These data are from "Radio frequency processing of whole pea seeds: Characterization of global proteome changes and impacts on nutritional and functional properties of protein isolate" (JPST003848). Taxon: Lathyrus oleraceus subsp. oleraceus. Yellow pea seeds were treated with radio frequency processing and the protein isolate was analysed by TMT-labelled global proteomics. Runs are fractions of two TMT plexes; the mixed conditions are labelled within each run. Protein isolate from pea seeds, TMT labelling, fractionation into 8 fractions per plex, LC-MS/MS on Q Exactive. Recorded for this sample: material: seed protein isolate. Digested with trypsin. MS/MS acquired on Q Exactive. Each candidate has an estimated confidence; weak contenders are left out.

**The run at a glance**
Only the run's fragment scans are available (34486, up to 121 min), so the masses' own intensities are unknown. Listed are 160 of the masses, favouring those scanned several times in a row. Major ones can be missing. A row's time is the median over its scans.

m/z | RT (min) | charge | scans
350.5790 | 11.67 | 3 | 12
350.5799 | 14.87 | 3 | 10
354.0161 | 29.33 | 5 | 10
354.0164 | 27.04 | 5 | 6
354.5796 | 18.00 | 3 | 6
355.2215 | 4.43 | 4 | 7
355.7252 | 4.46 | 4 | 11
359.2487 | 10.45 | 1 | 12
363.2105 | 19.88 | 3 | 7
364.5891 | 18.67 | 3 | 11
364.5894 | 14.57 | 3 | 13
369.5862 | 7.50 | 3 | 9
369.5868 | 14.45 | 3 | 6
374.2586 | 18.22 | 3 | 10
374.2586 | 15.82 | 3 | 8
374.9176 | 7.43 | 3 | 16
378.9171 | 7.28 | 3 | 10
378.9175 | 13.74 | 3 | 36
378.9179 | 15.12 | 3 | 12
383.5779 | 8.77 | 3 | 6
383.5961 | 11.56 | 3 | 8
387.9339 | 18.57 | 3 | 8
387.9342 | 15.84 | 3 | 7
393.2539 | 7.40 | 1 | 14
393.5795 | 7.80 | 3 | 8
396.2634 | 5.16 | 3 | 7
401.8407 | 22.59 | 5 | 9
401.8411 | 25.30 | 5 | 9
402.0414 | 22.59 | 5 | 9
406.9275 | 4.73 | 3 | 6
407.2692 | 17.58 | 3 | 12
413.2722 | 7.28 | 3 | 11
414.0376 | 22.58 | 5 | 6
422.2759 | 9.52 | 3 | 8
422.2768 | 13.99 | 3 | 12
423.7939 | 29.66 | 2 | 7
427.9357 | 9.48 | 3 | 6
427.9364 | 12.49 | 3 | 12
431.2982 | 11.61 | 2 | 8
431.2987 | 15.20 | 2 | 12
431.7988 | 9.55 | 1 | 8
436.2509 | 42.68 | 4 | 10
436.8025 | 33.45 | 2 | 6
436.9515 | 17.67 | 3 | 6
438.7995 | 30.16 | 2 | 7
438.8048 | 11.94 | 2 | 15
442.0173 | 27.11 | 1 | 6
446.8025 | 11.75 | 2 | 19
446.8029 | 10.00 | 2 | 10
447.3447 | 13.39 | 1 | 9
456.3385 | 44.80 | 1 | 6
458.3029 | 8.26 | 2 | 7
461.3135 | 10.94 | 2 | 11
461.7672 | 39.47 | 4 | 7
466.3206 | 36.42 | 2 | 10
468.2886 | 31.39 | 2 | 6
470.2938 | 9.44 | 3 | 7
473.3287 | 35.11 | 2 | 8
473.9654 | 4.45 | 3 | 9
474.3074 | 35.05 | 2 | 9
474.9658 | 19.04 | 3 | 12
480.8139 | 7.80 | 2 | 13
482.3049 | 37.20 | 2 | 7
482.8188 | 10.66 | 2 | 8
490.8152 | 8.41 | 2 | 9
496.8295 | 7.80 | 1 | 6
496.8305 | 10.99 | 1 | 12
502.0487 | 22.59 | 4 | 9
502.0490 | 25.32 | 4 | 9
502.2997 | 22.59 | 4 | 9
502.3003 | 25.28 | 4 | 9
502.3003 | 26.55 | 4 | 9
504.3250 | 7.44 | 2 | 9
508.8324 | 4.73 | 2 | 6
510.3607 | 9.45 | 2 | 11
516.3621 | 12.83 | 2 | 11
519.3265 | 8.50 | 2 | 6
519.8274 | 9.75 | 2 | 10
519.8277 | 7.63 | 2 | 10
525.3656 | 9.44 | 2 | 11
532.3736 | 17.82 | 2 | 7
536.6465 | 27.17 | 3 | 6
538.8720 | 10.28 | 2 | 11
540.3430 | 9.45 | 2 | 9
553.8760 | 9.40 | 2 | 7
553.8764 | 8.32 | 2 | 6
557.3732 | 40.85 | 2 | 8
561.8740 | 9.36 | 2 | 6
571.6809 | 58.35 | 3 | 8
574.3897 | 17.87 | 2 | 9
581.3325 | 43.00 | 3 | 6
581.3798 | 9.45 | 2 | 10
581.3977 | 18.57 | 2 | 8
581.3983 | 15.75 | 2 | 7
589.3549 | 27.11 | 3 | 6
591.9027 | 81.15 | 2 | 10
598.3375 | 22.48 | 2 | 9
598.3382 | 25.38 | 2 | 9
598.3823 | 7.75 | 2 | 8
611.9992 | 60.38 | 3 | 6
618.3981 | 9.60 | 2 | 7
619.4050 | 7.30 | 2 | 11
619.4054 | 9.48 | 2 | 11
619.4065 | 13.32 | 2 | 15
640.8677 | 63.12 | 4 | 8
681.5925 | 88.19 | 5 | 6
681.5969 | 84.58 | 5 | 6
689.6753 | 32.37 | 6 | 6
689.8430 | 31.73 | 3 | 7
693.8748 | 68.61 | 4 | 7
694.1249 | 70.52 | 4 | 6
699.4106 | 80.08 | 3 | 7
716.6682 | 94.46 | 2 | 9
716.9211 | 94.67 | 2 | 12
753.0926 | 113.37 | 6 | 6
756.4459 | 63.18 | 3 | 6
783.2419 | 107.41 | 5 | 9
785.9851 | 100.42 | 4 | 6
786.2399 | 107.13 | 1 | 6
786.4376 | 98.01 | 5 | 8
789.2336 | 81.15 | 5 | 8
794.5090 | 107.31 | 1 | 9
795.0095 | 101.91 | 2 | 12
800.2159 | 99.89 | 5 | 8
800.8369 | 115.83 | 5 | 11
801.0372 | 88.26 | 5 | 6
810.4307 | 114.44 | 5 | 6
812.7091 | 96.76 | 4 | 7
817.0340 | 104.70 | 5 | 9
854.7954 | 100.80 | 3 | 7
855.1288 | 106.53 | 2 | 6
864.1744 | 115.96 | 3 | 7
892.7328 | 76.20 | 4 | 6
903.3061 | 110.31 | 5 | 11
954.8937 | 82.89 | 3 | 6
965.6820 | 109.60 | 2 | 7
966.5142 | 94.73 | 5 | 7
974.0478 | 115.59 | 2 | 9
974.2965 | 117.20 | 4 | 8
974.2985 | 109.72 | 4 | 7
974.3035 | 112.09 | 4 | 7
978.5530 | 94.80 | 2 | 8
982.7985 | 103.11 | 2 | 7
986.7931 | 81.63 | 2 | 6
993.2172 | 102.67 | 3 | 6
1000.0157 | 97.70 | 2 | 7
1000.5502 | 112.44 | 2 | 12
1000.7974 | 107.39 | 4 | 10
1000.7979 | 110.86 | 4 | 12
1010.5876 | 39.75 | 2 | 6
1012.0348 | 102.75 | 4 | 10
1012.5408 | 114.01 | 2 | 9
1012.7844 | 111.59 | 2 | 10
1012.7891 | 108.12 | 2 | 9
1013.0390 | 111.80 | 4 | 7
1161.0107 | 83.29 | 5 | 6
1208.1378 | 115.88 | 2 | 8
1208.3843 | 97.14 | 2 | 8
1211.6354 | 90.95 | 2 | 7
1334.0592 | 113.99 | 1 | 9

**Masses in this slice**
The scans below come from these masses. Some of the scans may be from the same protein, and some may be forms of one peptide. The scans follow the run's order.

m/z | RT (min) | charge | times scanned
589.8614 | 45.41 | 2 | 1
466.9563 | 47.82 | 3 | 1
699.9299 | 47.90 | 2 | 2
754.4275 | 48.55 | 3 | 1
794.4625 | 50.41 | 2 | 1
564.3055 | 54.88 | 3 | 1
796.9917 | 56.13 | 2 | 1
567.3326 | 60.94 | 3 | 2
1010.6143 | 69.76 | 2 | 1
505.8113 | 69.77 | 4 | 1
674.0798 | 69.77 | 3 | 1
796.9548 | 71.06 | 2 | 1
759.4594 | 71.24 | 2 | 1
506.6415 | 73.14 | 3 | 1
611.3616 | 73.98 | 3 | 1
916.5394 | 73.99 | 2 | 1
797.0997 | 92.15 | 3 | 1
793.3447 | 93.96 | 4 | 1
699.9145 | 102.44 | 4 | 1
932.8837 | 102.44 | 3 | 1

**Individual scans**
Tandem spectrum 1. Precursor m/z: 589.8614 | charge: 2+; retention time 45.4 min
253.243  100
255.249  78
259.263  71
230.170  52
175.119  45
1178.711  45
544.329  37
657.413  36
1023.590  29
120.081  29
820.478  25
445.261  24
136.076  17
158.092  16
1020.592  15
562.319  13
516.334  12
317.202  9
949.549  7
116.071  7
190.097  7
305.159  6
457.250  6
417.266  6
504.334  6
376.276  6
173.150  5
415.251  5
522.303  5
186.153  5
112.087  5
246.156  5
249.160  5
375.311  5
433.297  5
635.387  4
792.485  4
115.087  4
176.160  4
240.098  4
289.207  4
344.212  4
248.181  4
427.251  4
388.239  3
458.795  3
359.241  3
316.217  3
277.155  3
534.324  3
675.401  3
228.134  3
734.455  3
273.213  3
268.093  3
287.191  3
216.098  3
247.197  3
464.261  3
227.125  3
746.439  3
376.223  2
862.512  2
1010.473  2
Annotation:
  175.119 y1 +R
  246.156 y2 +A
  359.241 y3 +L
  522.303 y4 +Y
  635.387 y5 +L
  734.455 y6 +V
  862.512 y7 +Q
  317.202 b1 +[TMT6plex]-S
  445.261 b2 +Q
  544.329 b3 +V
  657.413 b4 +L
  820.478 b5 +Y
  158.092 y1-NH3
  427.251 b2-H2O
  289.207 a1
  417.266 a2
  516.334 a3
  792.485 a5
  1178.711 precursor
  376.223 internal VLY
  112.087 imm. R-NH3
  136.076 imm. Y
  230.170 whole tag
Top hit: [TMT6plex]-SQVLYLAR, probability 0.99

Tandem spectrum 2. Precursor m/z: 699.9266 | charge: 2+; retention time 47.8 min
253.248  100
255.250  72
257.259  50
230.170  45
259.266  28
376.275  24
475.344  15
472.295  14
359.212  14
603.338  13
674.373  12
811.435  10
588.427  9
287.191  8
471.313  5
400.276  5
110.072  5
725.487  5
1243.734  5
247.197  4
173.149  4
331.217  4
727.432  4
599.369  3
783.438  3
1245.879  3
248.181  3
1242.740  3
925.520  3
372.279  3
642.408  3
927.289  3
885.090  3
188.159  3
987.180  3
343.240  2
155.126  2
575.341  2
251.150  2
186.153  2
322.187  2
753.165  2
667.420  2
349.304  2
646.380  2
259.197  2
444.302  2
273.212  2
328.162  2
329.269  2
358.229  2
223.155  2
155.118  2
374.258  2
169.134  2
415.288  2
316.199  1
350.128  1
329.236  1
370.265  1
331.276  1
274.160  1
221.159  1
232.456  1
Annotation:
  376.275 y1 +K[TMT6plex]
  475.344 y2 +V
  588.427 y3 +L
  725.487 y4 +H
  359.212 b1 +[TMT6plex]-E
  472.295 b2 +L
  603.338 b3 +M
  674.373 b4 +A
  811.435 b5 +H
  331.217 a1
  444.302 a2
  575.341 a3
  646.380 a4
  783.438 a5
  322.187 internal AHL
  110.072 imm. H
  230.170 whole tag
Top hit: [TMT6plex]-ELMAHLVK[TMT6plex], probability 0.90

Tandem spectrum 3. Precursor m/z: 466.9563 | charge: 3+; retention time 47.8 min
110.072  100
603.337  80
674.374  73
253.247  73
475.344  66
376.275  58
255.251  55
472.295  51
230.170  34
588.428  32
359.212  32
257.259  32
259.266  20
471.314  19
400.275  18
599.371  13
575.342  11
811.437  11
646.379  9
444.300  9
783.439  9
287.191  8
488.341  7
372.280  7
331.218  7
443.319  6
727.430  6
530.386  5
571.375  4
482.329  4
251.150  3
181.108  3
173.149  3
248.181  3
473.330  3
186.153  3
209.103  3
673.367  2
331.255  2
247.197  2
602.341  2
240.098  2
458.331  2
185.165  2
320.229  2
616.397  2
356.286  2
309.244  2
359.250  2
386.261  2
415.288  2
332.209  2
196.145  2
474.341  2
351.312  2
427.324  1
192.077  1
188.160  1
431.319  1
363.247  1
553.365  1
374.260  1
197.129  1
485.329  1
Same neutral mass as scan 2, in a different charge state and at about the same time. Recurring here: scan 2's b1, b2, b3, b4, b5, y1, y2 and y3.
Annotation:
  376.275 y1 +K[TMT6plex]
  475.344 y2 +V
  588.428 y3 +L
  363.247 y4^2 +H
  359.212 b1 +[TMT6plex]-E
  472.295 b2 +L
  603.337 b3 +M
  674.374 b4 +A
  811.437 b5 +H
  359.250 y1-NH3
  331.218 a1
  444.300 a2
  575.342 a3
  646.379 a4
  783.439 a5
  181.108 internal AH-CO
  209.103 internal AH
  251.150 internal HL
  110.072 imm. H
  230.170 whole tag
Top hit: [TMT6plex]-ELMAHLVK[TMT6plex], probability 0.99

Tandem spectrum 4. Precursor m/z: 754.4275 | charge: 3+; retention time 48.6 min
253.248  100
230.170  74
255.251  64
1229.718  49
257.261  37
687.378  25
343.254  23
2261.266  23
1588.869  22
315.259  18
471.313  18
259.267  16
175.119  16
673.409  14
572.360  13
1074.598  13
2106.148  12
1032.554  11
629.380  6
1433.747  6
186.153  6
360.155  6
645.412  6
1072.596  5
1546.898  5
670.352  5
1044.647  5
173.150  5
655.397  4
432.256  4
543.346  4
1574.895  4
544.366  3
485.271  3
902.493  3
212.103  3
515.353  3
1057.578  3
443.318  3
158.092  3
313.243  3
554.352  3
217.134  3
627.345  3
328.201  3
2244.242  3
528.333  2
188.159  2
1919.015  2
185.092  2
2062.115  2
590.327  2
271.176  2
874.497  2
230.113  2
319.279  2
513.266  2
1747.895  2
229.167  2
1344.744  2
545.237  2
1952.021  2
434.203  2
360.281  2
Annotation:
  175.119 y1 +R
  432.256 y4 +SGL
  590.327 y6 +GT
  687.378 y7 +P
  1229.718 y10 +GQK[TMT6plex]
  1344.744 y11 +D
  1588.869 y13 +PF
  1919.015 y16 +QTT
  343.254 b1 +[TMT6plex]-I
  471.313 b2 +Q
  572.360 b3 +T
  673.409 b4 +T
  1032.554 b7 +PFD
  1574.895 b10 +GQK[TMT6plex]
  158.092 y1-NH3
  271.176 y2-NH3
  328.201 y3-NH3
  670.352 y7-NH3
  554.352 b3-H2O
  655.397 b4-H2O
  315.259 a1
  443.318 a2
  544.366 a3
  645.412 a4
  1546.898 a10
  2261.266 precursor
  360.155 internal PFD
  513.266 internal PGTSGL
  543.346 internal GQK[TMT6plex]
  545.237 internal PFDGQ
  902.493 internal PFDGQK[TMT6plex]
  230.170 whole tag
Top hit: [TMT6plex]-IQTTPFDGQK[TMT6plex]PGTSGLR, probability 0.99

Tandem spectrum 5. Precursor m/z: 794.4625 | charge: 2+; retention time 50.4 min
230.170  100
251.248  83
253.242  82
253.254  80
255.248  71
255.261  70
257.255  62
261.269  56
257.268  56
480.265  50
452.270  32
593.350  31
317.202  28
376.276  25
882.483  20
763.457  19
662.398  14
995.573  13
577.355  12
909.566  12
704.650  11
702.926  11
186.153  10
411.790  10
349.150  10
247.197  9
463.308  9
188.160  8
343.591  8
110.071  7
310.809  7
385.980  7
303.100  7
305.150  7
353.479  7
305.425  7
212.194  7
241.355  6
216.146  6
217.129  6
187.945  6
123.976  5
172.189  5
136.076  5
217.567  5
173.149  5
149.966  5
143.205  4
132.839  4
Annotation:
  376.276 y1 +K[TMT6plex]
  463.308 y2 +S
  662.398 y4 +QA
  882.483 y6 +GY
  995.573 y7 +I
  317.202 b1 +[TMT6plex]-S
  480.265 b2 +Y
  593.350 b3 +I
  763.457 b5 +IG
  452.270 a2
  349.150 internal GYQ
  136.076 imm. Y
  230.170 whole tag
Top hit: [TMT6plex]-SYIIGYQASK[TMT6plex], probability 0.99

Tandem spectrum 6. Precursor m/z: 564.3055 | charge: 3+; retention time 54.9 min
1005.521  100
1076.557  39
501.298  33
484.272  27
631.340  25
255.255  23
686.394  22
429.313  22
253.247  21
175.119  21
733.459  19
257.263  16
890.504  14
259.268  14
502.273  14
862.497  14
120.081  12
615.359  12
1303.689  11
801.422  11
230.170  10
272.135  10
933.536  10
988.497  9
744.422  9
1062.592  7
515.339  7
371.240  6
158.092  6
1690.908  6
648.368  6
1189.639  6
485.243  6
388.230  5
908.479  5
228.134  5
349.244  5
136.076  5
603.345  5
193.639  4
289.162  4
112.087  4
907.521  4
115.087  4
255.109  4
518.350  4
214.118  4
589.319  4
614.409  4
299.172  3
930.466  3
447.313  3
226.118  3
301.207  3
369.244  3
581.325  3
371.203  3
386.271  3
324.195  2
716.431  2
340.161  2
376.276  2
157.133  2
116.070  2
Annotation:
  175.119 y1 +R
  289.162 y2 +N
  388.230 y3 +V
  502.273 y4 +N
  615.359 y5 +L
  686.394 y6 +A
  801.422 y7 +D
  930.466 y8 +E
  386.271 b1 +[TMT6plex]-R
  193.639 b1^2
  501.298 b2 +D
  648.368 b3 +F
  1005.521 b6 +LED
  1076.557 b7 +A
  1189.639 b8 +L
  1303.689 b9 +N
  158.092 y1-NH3
  272.135 y2-NH3
  371.203 y3-NH3
  485.243 y4-NH3
  484.272 b2-NH3
  631.340 b3-NH3
  744.422 b4-NH3
  988.497 b6-NH3
  1690.908 precursor
  214.118 internal NV
  228.134 internal LN
  299.172 internal ALN
  112.087 imm. R-NH3
  120.081 imm. F
  230.170 whole tag
Top hit: [TMT6plex]-RDFLEDALNVNR, probability 0.75

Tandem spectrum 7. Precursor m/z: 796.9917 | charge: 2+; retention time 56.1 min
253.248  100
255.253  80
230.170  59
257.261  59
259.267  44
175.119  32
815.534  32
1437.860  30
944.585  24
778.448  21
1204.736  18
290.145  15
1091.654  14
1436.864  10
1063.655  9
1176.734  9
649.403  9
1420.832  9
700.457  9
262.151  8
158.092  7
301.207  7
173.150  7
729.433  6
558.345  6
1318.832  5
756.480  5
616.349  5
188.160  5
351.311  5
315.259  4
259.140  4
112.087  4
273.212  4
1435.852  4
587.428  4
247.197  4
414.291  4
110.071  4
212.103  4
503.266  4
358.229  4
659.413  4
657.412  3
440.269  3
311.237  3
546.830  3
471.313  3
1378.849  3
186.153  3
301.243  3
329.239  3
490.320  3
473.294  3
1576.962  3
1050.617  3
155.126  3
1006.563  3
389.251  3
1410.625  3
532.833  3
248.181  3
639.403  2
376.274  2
Annotation:
  175.119 y1 +R
  389.251 y3 +LT
  649.403 y5 +FL
  778.448 y6 +E
  1006.563 y8 +LD
  587.428 b1 +[TMT6plex]-K[TMT6plex]
  815.534 b3 +LD
  944.585 b4 +E
  1091.654 b5 +F
  1204.736 b6 +L
  659.413 b7^2 +L
  158.092 y1-NH3
  259.140 y2-NH3
  1063.655 a5
  1176.734 a6
  112.087 imm. R-NH3
  230.170 whole tag
Top hit: [TMT6plex]-K[TMT6plex]LDEFLLTR, probability 0.99

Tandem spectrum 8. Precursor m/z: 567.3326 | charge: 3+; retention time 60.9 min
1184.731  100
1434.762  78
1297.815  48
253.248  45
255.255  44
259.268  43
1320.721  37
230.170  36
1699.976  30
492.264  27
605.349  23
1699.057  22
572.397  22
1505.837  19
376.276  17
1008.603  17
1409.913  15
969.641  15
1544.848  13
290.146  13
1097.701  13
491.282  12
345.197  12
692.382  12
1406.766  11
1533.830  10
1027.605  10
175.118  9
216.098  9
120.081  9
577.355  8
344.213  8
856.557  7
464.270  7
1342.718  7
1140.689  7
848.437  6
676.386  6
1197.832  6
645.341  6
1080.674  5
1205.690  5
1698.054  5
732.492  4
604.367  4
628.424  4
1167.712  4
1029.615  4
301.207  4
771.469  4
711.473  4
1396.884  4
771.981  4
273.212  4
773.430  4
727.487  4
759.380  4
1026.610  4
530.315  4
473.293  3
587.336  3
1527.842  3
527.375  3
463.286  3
Annotation:
  376.276 y1 +K[TMT6plex]
  732.492 y4 +SIR
  1008.603 y6 +FE
  577.355 b3 +[TMT6plex]-SIF
  692.382 b4 +D
  1699.976 precursor
  120.081 imm. F
  230.170 whole tag
Top hit: [TMT6plex]-SIFDFESIRK[TMT6plex], probability 0.90
Another precursor seems to contribute: [TMT6plex]-AILTVLK[TMT6plex]PDDR (3+), giving y1 175.118, y2 290.146, b3 527.375, b4 628.424, b5 727.487, b7 1197.832, b9 1409.913

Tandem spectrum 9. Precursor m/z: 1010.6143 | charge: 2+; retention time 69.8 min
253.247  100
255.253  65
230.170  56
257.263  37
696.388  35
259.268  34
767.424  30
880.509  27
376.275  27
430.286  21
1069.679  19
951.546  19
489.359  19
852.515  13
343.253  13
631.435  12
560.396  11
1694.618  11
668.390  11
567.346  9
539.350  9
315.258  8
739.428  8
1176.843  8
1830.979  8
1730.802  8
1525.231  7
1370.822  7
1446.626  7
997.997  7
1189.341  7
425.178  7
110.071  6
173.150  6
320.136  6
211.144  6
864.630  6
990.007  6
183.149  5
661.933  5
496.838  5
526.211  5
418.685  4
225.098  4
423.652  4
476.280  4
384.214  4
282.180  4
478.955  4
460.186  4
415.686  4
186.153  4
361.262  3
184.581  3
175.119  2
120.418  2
Annotation:
  376.275 y1 +K[TMT6plex]
  489.359 y2 +L
  560.396 y3 +A
  631.435 y4 +A
  1069.679 y8
  343.253 b1 +[TMT6plex]-L
  430.286 b2 +S
  567.346 b3 +H
  696.388 b4 +E
  767.424 b5 +A
  880.509 b6 +L
  951.546 b7 +A
  476.280 b7^2
  315.258 a1
  539.350 a3
  668.390 a4
  739.428 a5
  852.515 a6
  282.180 internal LAP
  425.178 internal SHEA
  110.071 imm. H
  230.170 whole tag
Top hit: [TMT6plex]-LSHEALAPLVEAALK[TMT6plex], probability 0.99

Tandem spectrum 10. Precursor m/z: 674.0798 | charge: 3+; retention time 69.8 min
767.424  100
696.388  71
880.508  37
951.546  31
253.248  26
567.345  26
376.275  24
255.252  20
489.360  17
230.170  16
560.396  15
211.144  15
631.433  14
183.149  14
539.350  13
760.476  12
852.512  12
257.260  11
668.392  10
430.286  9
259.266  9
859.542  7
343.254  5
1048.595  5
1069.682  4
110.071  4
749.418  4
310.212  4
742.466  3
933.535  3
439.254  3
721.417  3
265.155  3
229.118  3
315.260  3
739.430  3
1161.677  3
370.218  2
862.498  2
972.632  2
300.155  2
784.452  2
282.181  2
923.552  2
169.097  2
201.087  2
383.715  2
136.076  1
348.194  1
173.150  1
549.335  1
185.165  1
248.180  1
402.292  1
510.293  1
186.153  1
Same neutral mass as scan 9, in a different charge state and at about the same time. Recurring here: that scan's b5, b6, b7, y1, y2, y3, y4 and y8.
Annotation:
  376.275 y1 +K[TMT6plex]
  489.360 y2 +L
  560.396 y3 +A
  631.433 y4 +A
  760.476 y5 +E
  859.542 y6 +V
  972.632 y7 +L
  1069.682 y8 +P
  343.254 b1 +[TMT6plex]-L
  430.286 b2 +S
  567.345 b3 +H
  696.388 b4 +E
  767.424 b5 +A
  880.508 b6 +L
  951.546 b7 +A
  1048.595 b8 +P
  1161.677 b9 +L
  742.466 y5-H2O
  549.335 b3-H2O
  749.418 b5-H2O
  862.498 b6-H2O
  933.535 b7-H2O
  315.260 a1
  402.292 a2
  539.350 a3
  668.392 a4
  739.430 a5
  852.512 a6
  923.552 a7
  169.097 internal AP
  183.149 internal PL-CO
  201.087 internal EA
  211.144 internal PL
  229.118 internal VE
  282.181 internal LAP
  300.155 internal VEA
  310.212 internal PLV
  439.254 internal PLVE
  510.293 internal PLVEA
  110.071 imm. H
  230.170 whole tag
Top hit: [TMT6plex]-LSHEALAPLVEAALK[TMT6plex], probability 0.99

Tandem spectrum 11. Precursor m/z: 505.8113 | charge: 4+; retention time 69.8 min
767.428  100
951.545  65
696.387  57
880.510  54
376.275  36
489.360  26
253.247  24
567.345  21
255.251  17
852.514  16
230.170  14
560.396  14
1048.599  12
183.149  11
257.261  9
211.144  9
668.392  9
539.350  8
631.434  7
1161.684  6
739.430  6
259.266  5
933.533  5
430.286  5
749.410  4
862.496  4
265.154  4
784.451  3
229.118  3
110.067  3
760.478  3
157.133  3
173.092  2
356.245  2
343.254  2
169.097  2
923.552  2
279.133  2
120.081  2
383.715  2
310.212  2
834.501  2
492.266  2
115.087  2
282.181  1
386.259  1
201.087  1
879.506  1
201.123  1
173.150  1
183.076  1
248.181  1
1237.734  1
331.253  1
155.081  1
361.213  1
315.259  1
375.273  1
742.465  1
Same neutral mass as scan 10, in a different charge state and at about the same time. Shared peaks include scan 10's b7, b8, b9, y1, y2, y3, y4 and y5.
Annotation:
  376.275 y1 +K[TMT6plex]
  489.360 y2 +L
  560.396 y3 +A
  631.434 y4 +A
  760.478 y5 +E
  343.254 b1 +[TMT6plex]-L
  430.286 b2 +S
  567.345 b3 +H
  696.387 b4 +E
  767.428 b5 +A
  880.510 b6 +L
  951.545 b7 +A
  1048.599 b8 +P
  1161.684 b9 +L
  742.465 y5-H2O
  749.410 b5-H2O
  862.496 b6-H2O
  933.533 b7-H2O
  315.259 a1
  539.350 a3
  668.392 a4
  739.430 a5
  852.514 a6
  923.552 a7
  169.097 internal AP
  173.092 internal EA-CO
  183.076 internal EA-H2O
  183.149 internal PL-CO
  201.087 internal EA
  201.123 internal VE-CO
  211.144 internal PL
  229.118 internal VE
  282.181 internal LAP
  310.212 internal PLV
  230.170 whole tag
Top hit: [TMT6plex]-LSHEALAPLVEAALK[TMT6plex], probability 0.99

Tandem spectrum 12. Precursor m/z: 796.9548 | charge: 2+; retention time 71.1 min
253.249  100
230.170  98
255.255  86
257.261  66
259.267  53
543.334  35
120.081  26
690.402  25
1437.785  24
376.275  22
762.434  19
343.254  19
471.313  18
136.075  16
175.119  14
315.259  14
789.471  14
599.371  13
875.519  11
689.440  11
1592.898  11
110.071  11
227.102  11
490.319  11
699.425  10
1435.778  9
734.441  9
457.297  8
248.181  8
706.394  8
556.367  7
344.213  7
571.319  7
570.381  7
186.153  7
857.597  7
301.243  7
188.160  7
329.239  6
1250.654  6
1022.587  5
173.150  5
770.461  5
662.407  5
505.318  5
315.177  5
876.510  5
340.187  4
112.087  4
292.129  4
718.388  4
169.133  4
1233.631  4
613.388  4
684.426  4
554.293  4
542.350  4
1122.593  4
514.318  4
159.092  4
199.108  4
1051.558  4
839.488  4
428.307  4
Annotation:
  175.119 y1 +R
  571.319 y5
  718.388 y6 +F
  1051.558 y9 +GYL
  1122.593 y10 +A
  1250.654 y11 +Q
  343.254 b1 +[TMT6plex]-L
  471.313 b2 +Q
  542.350 b3 +A
  599.371 b4 +G
  762.434 b5 +Y
  875.519 b6 +L
  1022.587 b7 +F
  554.293 y5-NH3
  1233.631 y11-NH3
  315.259 a1
  734.441 a5
  1592.898 precursor
  292.129 internal AGY
  340.187 internal PEI
  112.087 imm. R-NH3
  120.081 imm. F
  136.075 imm. Y
  230.170 whole tag
Top hit: [TMT6plex]-LQAGYLFPEIGR, probability 0.99

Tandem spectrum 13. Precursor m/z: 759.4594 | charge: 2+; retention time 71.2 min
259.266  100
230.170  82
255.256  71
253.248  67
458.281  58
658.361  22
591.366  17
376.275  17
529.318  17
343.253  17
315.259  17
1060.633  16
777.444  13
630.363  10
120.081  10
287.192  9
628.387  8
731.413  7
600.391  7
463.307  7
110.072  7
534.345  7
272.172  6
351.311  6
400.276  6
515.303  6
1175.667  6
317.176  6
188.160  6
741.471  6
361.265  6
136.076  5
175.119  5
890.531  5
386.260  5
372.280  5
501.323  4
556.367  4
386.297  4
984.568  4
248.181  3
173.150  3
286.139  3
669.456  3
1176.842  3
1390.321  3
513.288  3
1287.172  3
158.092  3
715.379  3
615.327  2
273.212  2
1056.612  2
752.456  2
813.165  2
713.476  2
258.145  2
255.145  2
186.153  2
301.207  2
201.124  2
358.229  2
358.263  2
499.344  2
Annotation:
  376.275 y1 +K[TMT6plex]
  463.307 y2 +S
  534.345 y3 +A
  591.366 y4 +G
  777.444 y5 +W
  890.531 y6 +L
  1060.633 y8 +GL
  1175.667 y9 +D
  343.253 b1 +[TMT6plex]-L
  458.281 b2 +D
  515.303 b3 +G
  628.387 b4 +L
  741.471 b5 +L
  984.568 b7 +WG
  358.263 y1-H2O
  315.259 a1
  600.391 a4
  713.476 a5
  286.139 internal DGL
  230.170 whole tag
Top hit: [TMT6plex]-LDGLLWGASK[TMT6plex], probability 0.99

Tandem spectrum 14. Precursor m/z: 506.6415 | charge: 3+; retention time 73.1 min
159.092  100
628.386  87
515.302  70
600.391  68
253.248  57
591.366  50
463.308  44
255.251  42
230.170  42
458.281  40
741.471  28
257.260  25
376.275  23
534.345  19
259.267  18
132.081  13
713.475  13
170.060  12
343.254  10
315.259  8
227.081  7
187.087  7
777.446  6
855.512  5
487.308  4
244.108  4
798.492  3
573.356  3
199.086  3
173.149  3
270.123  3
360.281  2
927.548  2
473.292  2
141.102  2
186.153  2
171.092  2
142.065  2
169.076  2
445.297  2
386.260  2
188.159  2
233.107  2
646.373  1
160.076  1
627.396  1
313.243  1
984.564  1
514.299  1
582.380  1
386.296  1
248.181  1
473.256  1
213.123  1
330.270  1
The same neutral mass as scan 13, at another charge, but 2 min later. Recurring here: scan 13's b4, b5, b7, y1, y2, y3, y4 and y5.
Annotation:
  376.275 y1 +K[TMT6plex]
  463.308 y2 +S
  534.345 y3 +A
  591.366 y4 +G
  777.446 y5 +W
  343.254 b1 +[TMT6plex]-L
  458.281 b2 +D
  515.302 b3 +G
  628.386 b4 +L
  741.471 b5 +L
  927.548 b6 +W
  984.564 b7 +G
  445.297 y2-H2O
  573.356 y4-H2O
  315.259 a1
  487.308 a3
  600.391 a4
  713.475 a5
  244.108 internal WG
  159.092 imm. W
  230.170 whole tag
Top hit: [TMT6plex]-LDGLLWGASK[TMT6plex], probability 0.99

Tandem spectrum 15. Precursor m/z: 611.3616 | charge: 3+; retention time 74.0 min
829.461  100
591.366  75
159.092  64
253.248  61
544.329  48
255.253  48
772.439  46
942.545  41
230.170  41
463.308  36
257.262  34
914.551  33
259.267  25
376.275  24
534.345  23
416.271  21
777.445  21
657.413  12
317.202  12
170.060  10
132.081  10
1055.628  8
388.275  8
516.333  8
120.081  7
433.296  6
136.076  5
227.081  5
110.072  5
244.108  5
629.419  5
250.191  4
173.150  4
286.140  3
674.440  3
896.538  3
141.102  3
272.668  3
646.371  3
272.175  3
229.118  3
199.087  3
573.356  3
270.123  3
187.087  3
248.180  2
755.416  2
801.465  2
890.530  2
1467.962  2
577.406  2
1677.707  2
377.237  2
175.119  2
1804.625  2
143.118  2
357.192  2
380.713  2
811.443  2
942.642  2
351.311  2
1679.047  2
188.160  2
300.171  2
Relative to scan 13, this peptide measures about 314.16 Da heavier. Shared peaks include scan 13's y1, y2, y3, y4, y5 and y6. Shifted by that mass: that scan's b1 to 657.413 (b4 here), b2 to 772.439 (b5 here), b3 to 829.461 (b6 here), b4 to 942.545 (b7 here), b5 to 1055.628 (b8 here).
Annotation:
  376.275 y1 +K[TMT6plex]
  463.308 y2 +S
  534.345 y3 +A
  591.366 y4 +G
  777.445 y5 +W
  890.530 y6 +L
  317.202 b1 +[TMT6plex]-S
  416.271 b2 +V
  544.329 b3 +Q
  657.413 b4 +L
  772.439 b5 +D
  829.461 b6 +G
  942.545 b7 +L
  1055.628 b8 +L
  573.356 y4-H2O
  380.713 y5-NH3^2
  755.416 b5-NH3
  811.443 b6-H2O
  388.275 a2
  516.333 a3
  629.419 a4
  801.465 a6
  914.551 a7
  229.118 internal LD
  244.108 internal WG
  272.175 internal LW-CO
  286.140 internal LDG
  300.171 internal LW
  357.192 internal LWG
  159.092 imm. W
  230.170 whole tag
Top hit: [TMT6plex]-SVQLDGLLWGASK[TMT6plex], probability 0.99

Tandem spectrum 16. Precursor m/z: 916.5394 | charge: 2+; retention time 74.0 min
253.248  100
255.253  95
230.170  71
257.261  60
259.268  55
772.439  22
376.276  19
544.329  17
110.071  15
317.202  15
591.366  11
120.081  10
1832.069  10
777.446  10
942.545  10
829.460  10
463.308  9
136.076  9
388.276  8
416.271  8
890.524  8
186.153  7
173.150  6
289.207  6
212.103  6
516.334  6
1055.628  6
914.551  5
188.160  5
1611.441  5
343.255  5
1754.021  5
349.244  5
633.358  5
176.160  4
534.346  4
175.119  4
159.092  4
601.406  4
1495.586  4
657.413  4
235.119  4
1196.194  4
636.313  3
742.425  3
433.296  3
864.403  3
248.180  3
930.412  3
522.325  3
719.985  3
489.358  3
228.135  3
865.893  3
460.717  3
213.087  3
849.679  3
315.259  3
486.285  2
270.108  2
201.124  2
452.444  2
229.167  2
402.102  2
The same neutral mass as scan 15, at another charge and at about the same time. Shared peaks include that scan's b7, b8, y1, y2, y3, y4, y5 and y6.
Annotation:
  376.276 y1 +K[TMT6plex]
  463.308 y2 +S
  534.346 y3 +A
  591.366 y4 +G
  777.446 y5 +W
  890.524 y6 +L
  317.202 b1 +[TMT6plex]-S
  416.271 b2 +V
  544.329 b3 +Q
  657.413 b4 +L
  772.439 b5 +D
  829.460 b6 +G
  942.545 b7 +L
  1055.628 b8 +L
  289.207 a1
  388.276 a2
  516.334 a3
  914.551 a7
  1832.069 precursor
  159.092 imm. W
  230.170 whole tag
Top hit: [TMT6plex]-SVQLDGLLWGASK[TMT6plex], probability 0.99

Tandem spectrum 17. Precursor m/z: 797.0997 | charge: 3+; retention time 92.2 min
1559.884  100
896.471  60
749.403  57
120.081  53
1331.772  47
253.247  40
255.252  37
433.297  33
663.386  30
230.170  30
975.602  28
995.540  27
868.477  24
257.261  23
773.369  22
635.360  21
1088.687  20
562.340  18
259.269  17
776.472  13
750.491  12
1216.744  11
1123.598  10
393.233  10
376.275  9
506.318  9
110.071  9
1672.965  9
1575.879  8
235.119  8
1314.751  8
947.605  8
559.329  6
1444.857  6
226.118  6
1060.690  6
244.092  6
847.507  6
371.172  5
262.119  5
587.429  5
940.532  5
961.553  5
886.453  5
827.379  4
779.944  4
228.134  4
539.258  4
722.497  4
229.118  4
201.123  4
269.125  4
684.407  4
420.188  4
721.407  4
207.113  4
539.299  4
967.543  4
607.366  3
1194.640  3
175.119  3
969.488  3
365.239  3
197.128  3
Annotation:
  376.275 y1 +K[TMT6plex]
  433.297 y2 +G
  562.340 y3 +E
  663.386 y4 +T
  776.472 y5 +L
  847.507 y6 +A
  961.553 y7 +N
  393.233 b1 +[TMT6plex]-Y
  506.318 b2 +L
  635.360 b3 +E
  749.403 b4 +N
  896.471 b5 +F
  995.540 b6 +V
  1123.598 b7 +Q
  1194.640 b8 +A
  365.239 a1
  607.366 a3
  721.407 a4
  868.477 a5
  967.543 a6
  420.188 internal ASFN
  120.081 imm. F
  230.170 whole tag
Top hit: [TMT6plex]-YLENFVQASFNALTEGK[TMT6plex], probability 0.99

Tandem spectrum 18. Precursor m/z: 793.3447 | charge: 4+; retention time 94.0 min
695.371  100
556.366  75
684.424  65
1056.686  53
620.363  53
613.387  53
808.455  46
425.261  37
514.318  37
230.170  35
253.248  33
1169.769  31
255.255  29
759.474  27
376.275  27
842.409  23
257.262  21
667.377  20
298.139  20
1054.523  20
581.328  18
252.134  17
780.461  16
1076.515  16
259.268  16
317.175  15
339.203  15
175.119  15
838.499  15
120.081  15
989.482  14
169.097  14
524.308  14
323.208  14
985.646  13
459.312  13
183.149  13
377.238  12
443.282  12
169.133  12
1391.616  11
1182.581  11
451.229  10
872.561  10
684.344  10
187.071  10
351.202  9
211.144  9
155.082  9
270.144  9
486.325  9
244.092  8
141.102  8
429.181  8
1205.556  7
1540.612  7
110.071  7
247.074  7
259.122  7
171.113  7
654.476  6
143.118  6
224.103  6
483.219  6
Annotation:
  175.119 y1 +R
  425.261 y3 +HI
  684.344 y6 +GSD
  842.409 y8 +GT
  989.482 y9 +F
  1076.515 y10 +S
  1205.556 y11 +E
  1391.616 y13 +GE
  1540.612 y14 +C[+45.9877]
  377.238 b1 +[+229.1629]-F
  524.308 b2 +F
  581.328 b3 +G
  695.371 b4 +N
  808.455 b5 +L
  1054.523 b7 +MD
  1182.581 b9 +AG
  667.377 a4
  780.461 a5
  244.092 internal DAG
  110.071 imm. H
  120.081 imm. F
  230.170 whole tag
Top hit: [+229.1629]-FFGNLMDAGLC[+45.9877]SVC[+45.9877]GEESFGTGSDHIR, probability 0.90

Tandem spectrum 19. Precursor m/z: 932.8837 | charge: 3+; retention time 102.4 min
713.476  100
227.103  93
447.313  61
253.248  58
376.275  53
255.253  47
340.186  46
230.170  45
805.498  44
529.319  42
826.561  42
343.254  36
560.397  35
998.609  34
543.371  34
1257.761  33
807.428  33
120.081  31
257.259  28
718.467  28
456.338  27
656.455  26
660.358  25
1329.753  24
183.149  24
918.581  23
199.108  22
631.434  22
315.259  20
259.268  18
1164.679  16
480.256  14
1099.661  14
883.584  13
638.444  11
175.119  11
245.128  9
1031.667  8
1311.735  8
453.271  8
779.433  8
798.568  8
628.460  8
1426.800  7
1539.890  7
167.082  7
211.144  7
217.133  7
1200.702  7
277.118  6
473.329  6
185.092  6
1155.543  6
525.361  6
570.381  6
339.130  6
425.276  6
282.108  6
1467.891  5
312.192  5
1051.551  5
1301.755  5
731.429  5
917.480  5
Annotation:
  376.275 y1 +K[TMT6plex]
  447.313 y2 +A
  560.397 y3 +L
  631.434 y4 +A
  718.467 y5 +S
  805.498 y6 +S
  918.581 y7 +I
  1031.667 y8 +I
  1257.761 y10 +PE
  1467.891 y12 +PI
  343.254 b1 +[TMT6plex]-I
  456.338 b2 +I
  543.371 b3 +S
  656.455 b4 +L
  713.476 b5 +G
  826.561 b6 +I
  883.584 b7 +G
  998.609 b8 +D
  1099.661 b9 +T
  1200.702 b10 +T
  1329.753 b11 +E
  1426.800 b12 +P
  1539.890 b13 +I
  525.361 b3-H2O
  638.444 b4-H2O
  1311.735 b11-H2O
  315.259 a1
  628.460 a4
  798.568 a6
  1301.755 a11
  183.149 internal PI-CO
  199.108 internal EP-CO
  211.144 internal PI
  227.103 internal EP
  340.186 internal EPI
  453.271 internal IPEI
  230.170 whole tag
Top hit: [TMT6plex]-IISLGIGDTTEPIPEIISSALAK[TMT6plex], probability 0.99

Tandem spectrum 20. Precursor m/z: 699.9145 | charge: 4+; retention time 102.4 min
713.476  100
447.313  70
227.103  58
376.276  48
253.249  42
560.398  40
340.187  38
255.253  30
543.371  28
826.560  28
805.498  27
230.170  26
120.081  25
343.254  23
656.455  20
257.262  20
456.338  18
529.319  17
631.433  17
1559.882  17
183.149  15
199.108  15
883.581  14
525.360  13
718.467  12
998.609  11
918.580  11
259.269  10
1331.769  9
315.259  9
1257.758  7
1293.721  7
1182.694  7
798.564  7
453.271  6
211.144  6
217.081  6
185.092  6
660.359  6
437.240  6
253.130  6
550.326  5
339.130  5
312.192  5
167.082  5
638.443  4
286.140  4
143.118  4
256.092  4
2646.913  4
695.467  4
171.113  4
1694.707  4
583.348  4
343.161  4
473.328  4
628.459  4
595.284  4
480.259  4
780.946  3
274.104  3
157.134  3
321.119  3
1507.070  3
Same neutral mass as scan 19, at another charge and at about the same time. The peaks in common include scan 19's y1, y2, y3, y4, y5, y6, y7 and y10.
Annotation:
  376.276 y1 +K[TMT6plex]
  447.313 y2 +A
  560.398 y3 +L
  631.433 y4 +A
  718.467 y5 +S
  805.498 y6 +S
  918.580 y7 +I
  1257.758 y10 +PEI
  343.254 b1 +[TMT6plex]-I
  456.338 b2 +I
  543.371 b3 +S
  656.455 b4 +L
  713.476 b5 +G
  826.560 b6 +I
  883.581 b7 +G
  998.609 b8 +D
  525.360 b3-H2O
  638.443 b4-H2O
  695.467 b5-H2O
  1182.694 b10-H2O
  315.259 a1
  628.459 a4
  798.564 a6
  143.118 internal LG-CO
  171.113 internal LG
  183.149 internal PI-CO
  199.108 internal EP-CO
  211.144 internal PI
  217.081 internal DT
  227.103 internal EP
  256.092 internal GDT-H2O
  274.104 internal GDT
  286.140 internal IGD
  340.187 internal EPI
  343.161 internal GIGD
  437.240 internal EPIP
  453.271 internal IPEI
  550.326 internal PIPEI
  230.170 whole tag
Top hit: [TMT6plex]-IISLGIGDTTEPIPEIISSALAK[TMT6plex], probability 0.99

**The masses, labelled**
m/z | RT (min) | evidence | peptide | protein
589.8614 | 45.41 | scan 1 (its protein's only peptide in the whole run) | [TMT6plex]-SQVLYLAR | Signal recognition particle subunit SRP72 (A0A9D4VM97) (rests on one peptide)
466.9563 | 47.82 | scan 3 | [TMT6plex]-ELMAHLVK[TMT6plex] | PGM1
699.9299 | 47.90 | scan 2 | [TMT6plex]-ELMAHLVK[TMT6plex] | PGM1
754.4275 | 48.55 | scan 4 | [TMT6plex]-IQTTPFDGQK[TMT6plex]PGTSGLR | PGM1
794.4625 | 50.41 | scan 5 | [TMT6plex]-SYIIGYQASK[TMT6plex] | a variant or close relative of Translation elongation factor EF1B beta/delta subunit guanine nucleotide exchange domain-containing protein (A0A9D4X5T2)
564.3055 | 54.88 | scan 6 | [TMT6plex]-RDFLEDALNVNR (uncertain) | -
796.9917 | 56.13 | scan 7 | [TMT6plex]-K[TMT6plex]LDEFLLTR | Translation elongation factor EF1B beta/delta subunit guanine nucleotide exchange domain-containing protein (A0A9D4X5T2)
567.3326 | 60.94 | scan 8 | [TMT6plex]-SIFDFESIRK[TMT6plex] | PGM1
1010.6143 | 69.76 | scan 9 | [TMT6plex]-LSHEALAPLVEAALK[TMT6plex] | PGM1
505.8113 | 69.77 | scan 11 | [TMT6plex]-LSHEALAPLVEAALK[TMT6plex] | PGM1
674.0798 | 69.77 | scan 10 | [TMT6plex]-LSHEALAPLVEAALK[TMT6plex] | PGM1
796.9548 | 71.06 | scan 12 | [TMT6plex]-LQAGYLFPEIGR | Aminotransferase class I/classII large domain-containing protein (A0A9D4ZXV3)
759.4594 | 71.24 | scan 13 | [TMT6plex]-LDGLLWGASK[TMT6plex] | Translation elongation factor EF1B beta/delta subunit guanine nucleotide exchange domain-containing protein (A0A9D4X5T2)
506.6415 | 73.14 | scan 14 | [TMT6plex]-LDGLLWGASK[TMT6plex] | Translation elongation factor EF1B beta/delta subunit guanine nucleotide exchange domain-containing protein (A0A9D4X5T2)
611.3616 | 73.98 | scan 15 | [TMT6plex]-SVQLDGLLWGASK[TMT6plex] | a variant or close relative of Translation elongation factor EF1B beta/delta subunit guanine nucleotide exchange domain-containing protein (A0A9D4X5T2)
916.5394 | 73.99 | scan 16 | [TMT6plex]-SVQLDGLLWGASK[TMT6plex] | a variant or close relative of Translation elongation factor EF1B beta/delta subunit guanine nucleotide exchange domain-containing protein (A0A9D4X5T2)
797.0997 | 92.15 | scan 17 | [TMT6plex]-YLENFVQASFNALTEGK[TMT6plex] | PGM1
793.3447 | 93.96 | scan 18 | [+229.1629]-FFGNLMDAGLC[+45.9877]SVC[+45.9877]GEESFGTGSDHIR | PGM1
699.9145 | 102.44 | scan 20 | [TMT6plex]-IISLGIGDTTEPIPEIISSALAK[TMT6plex] | Aminotransferase class I/classII large domain-containing protein (A0A9D4ZXV3)
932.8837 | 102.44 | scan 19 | [TMT6plex]-IISLGIGDTTEPIPEIISSALAK[TMT6plex] | Aminotransferase class I/classII large domain-containing protein (A0A9D4ZXV3)

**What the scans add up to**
- Scans 2, 3, 4, 8, 9, 10, 11, 17 and 18: 6 peptides of Phosphoglucomutase, cytoplasmic (PGM1, Q9SM60). These scans cover residues 9-25, 36-52, 207-216, 372-398, 459-466 and 551-565 of its 582 residues.
- Scans 5, 7, 13, 14, 15 and 16: 4 peptides of Translation elongation factor EF1B beta/delta subunit guanine nucleotide exchange domain-containing protein (KIW84_040318, A0A9D4X5T2) or of its close relatives.
- Scans 12, 19 and 20: 2 peptides of Aminotransferase class I/classII large domain-containing protein (KIW84_072703, A0A9D4ZXV3). These scans cover residues 77-88 and 102-124 of its 470 residues.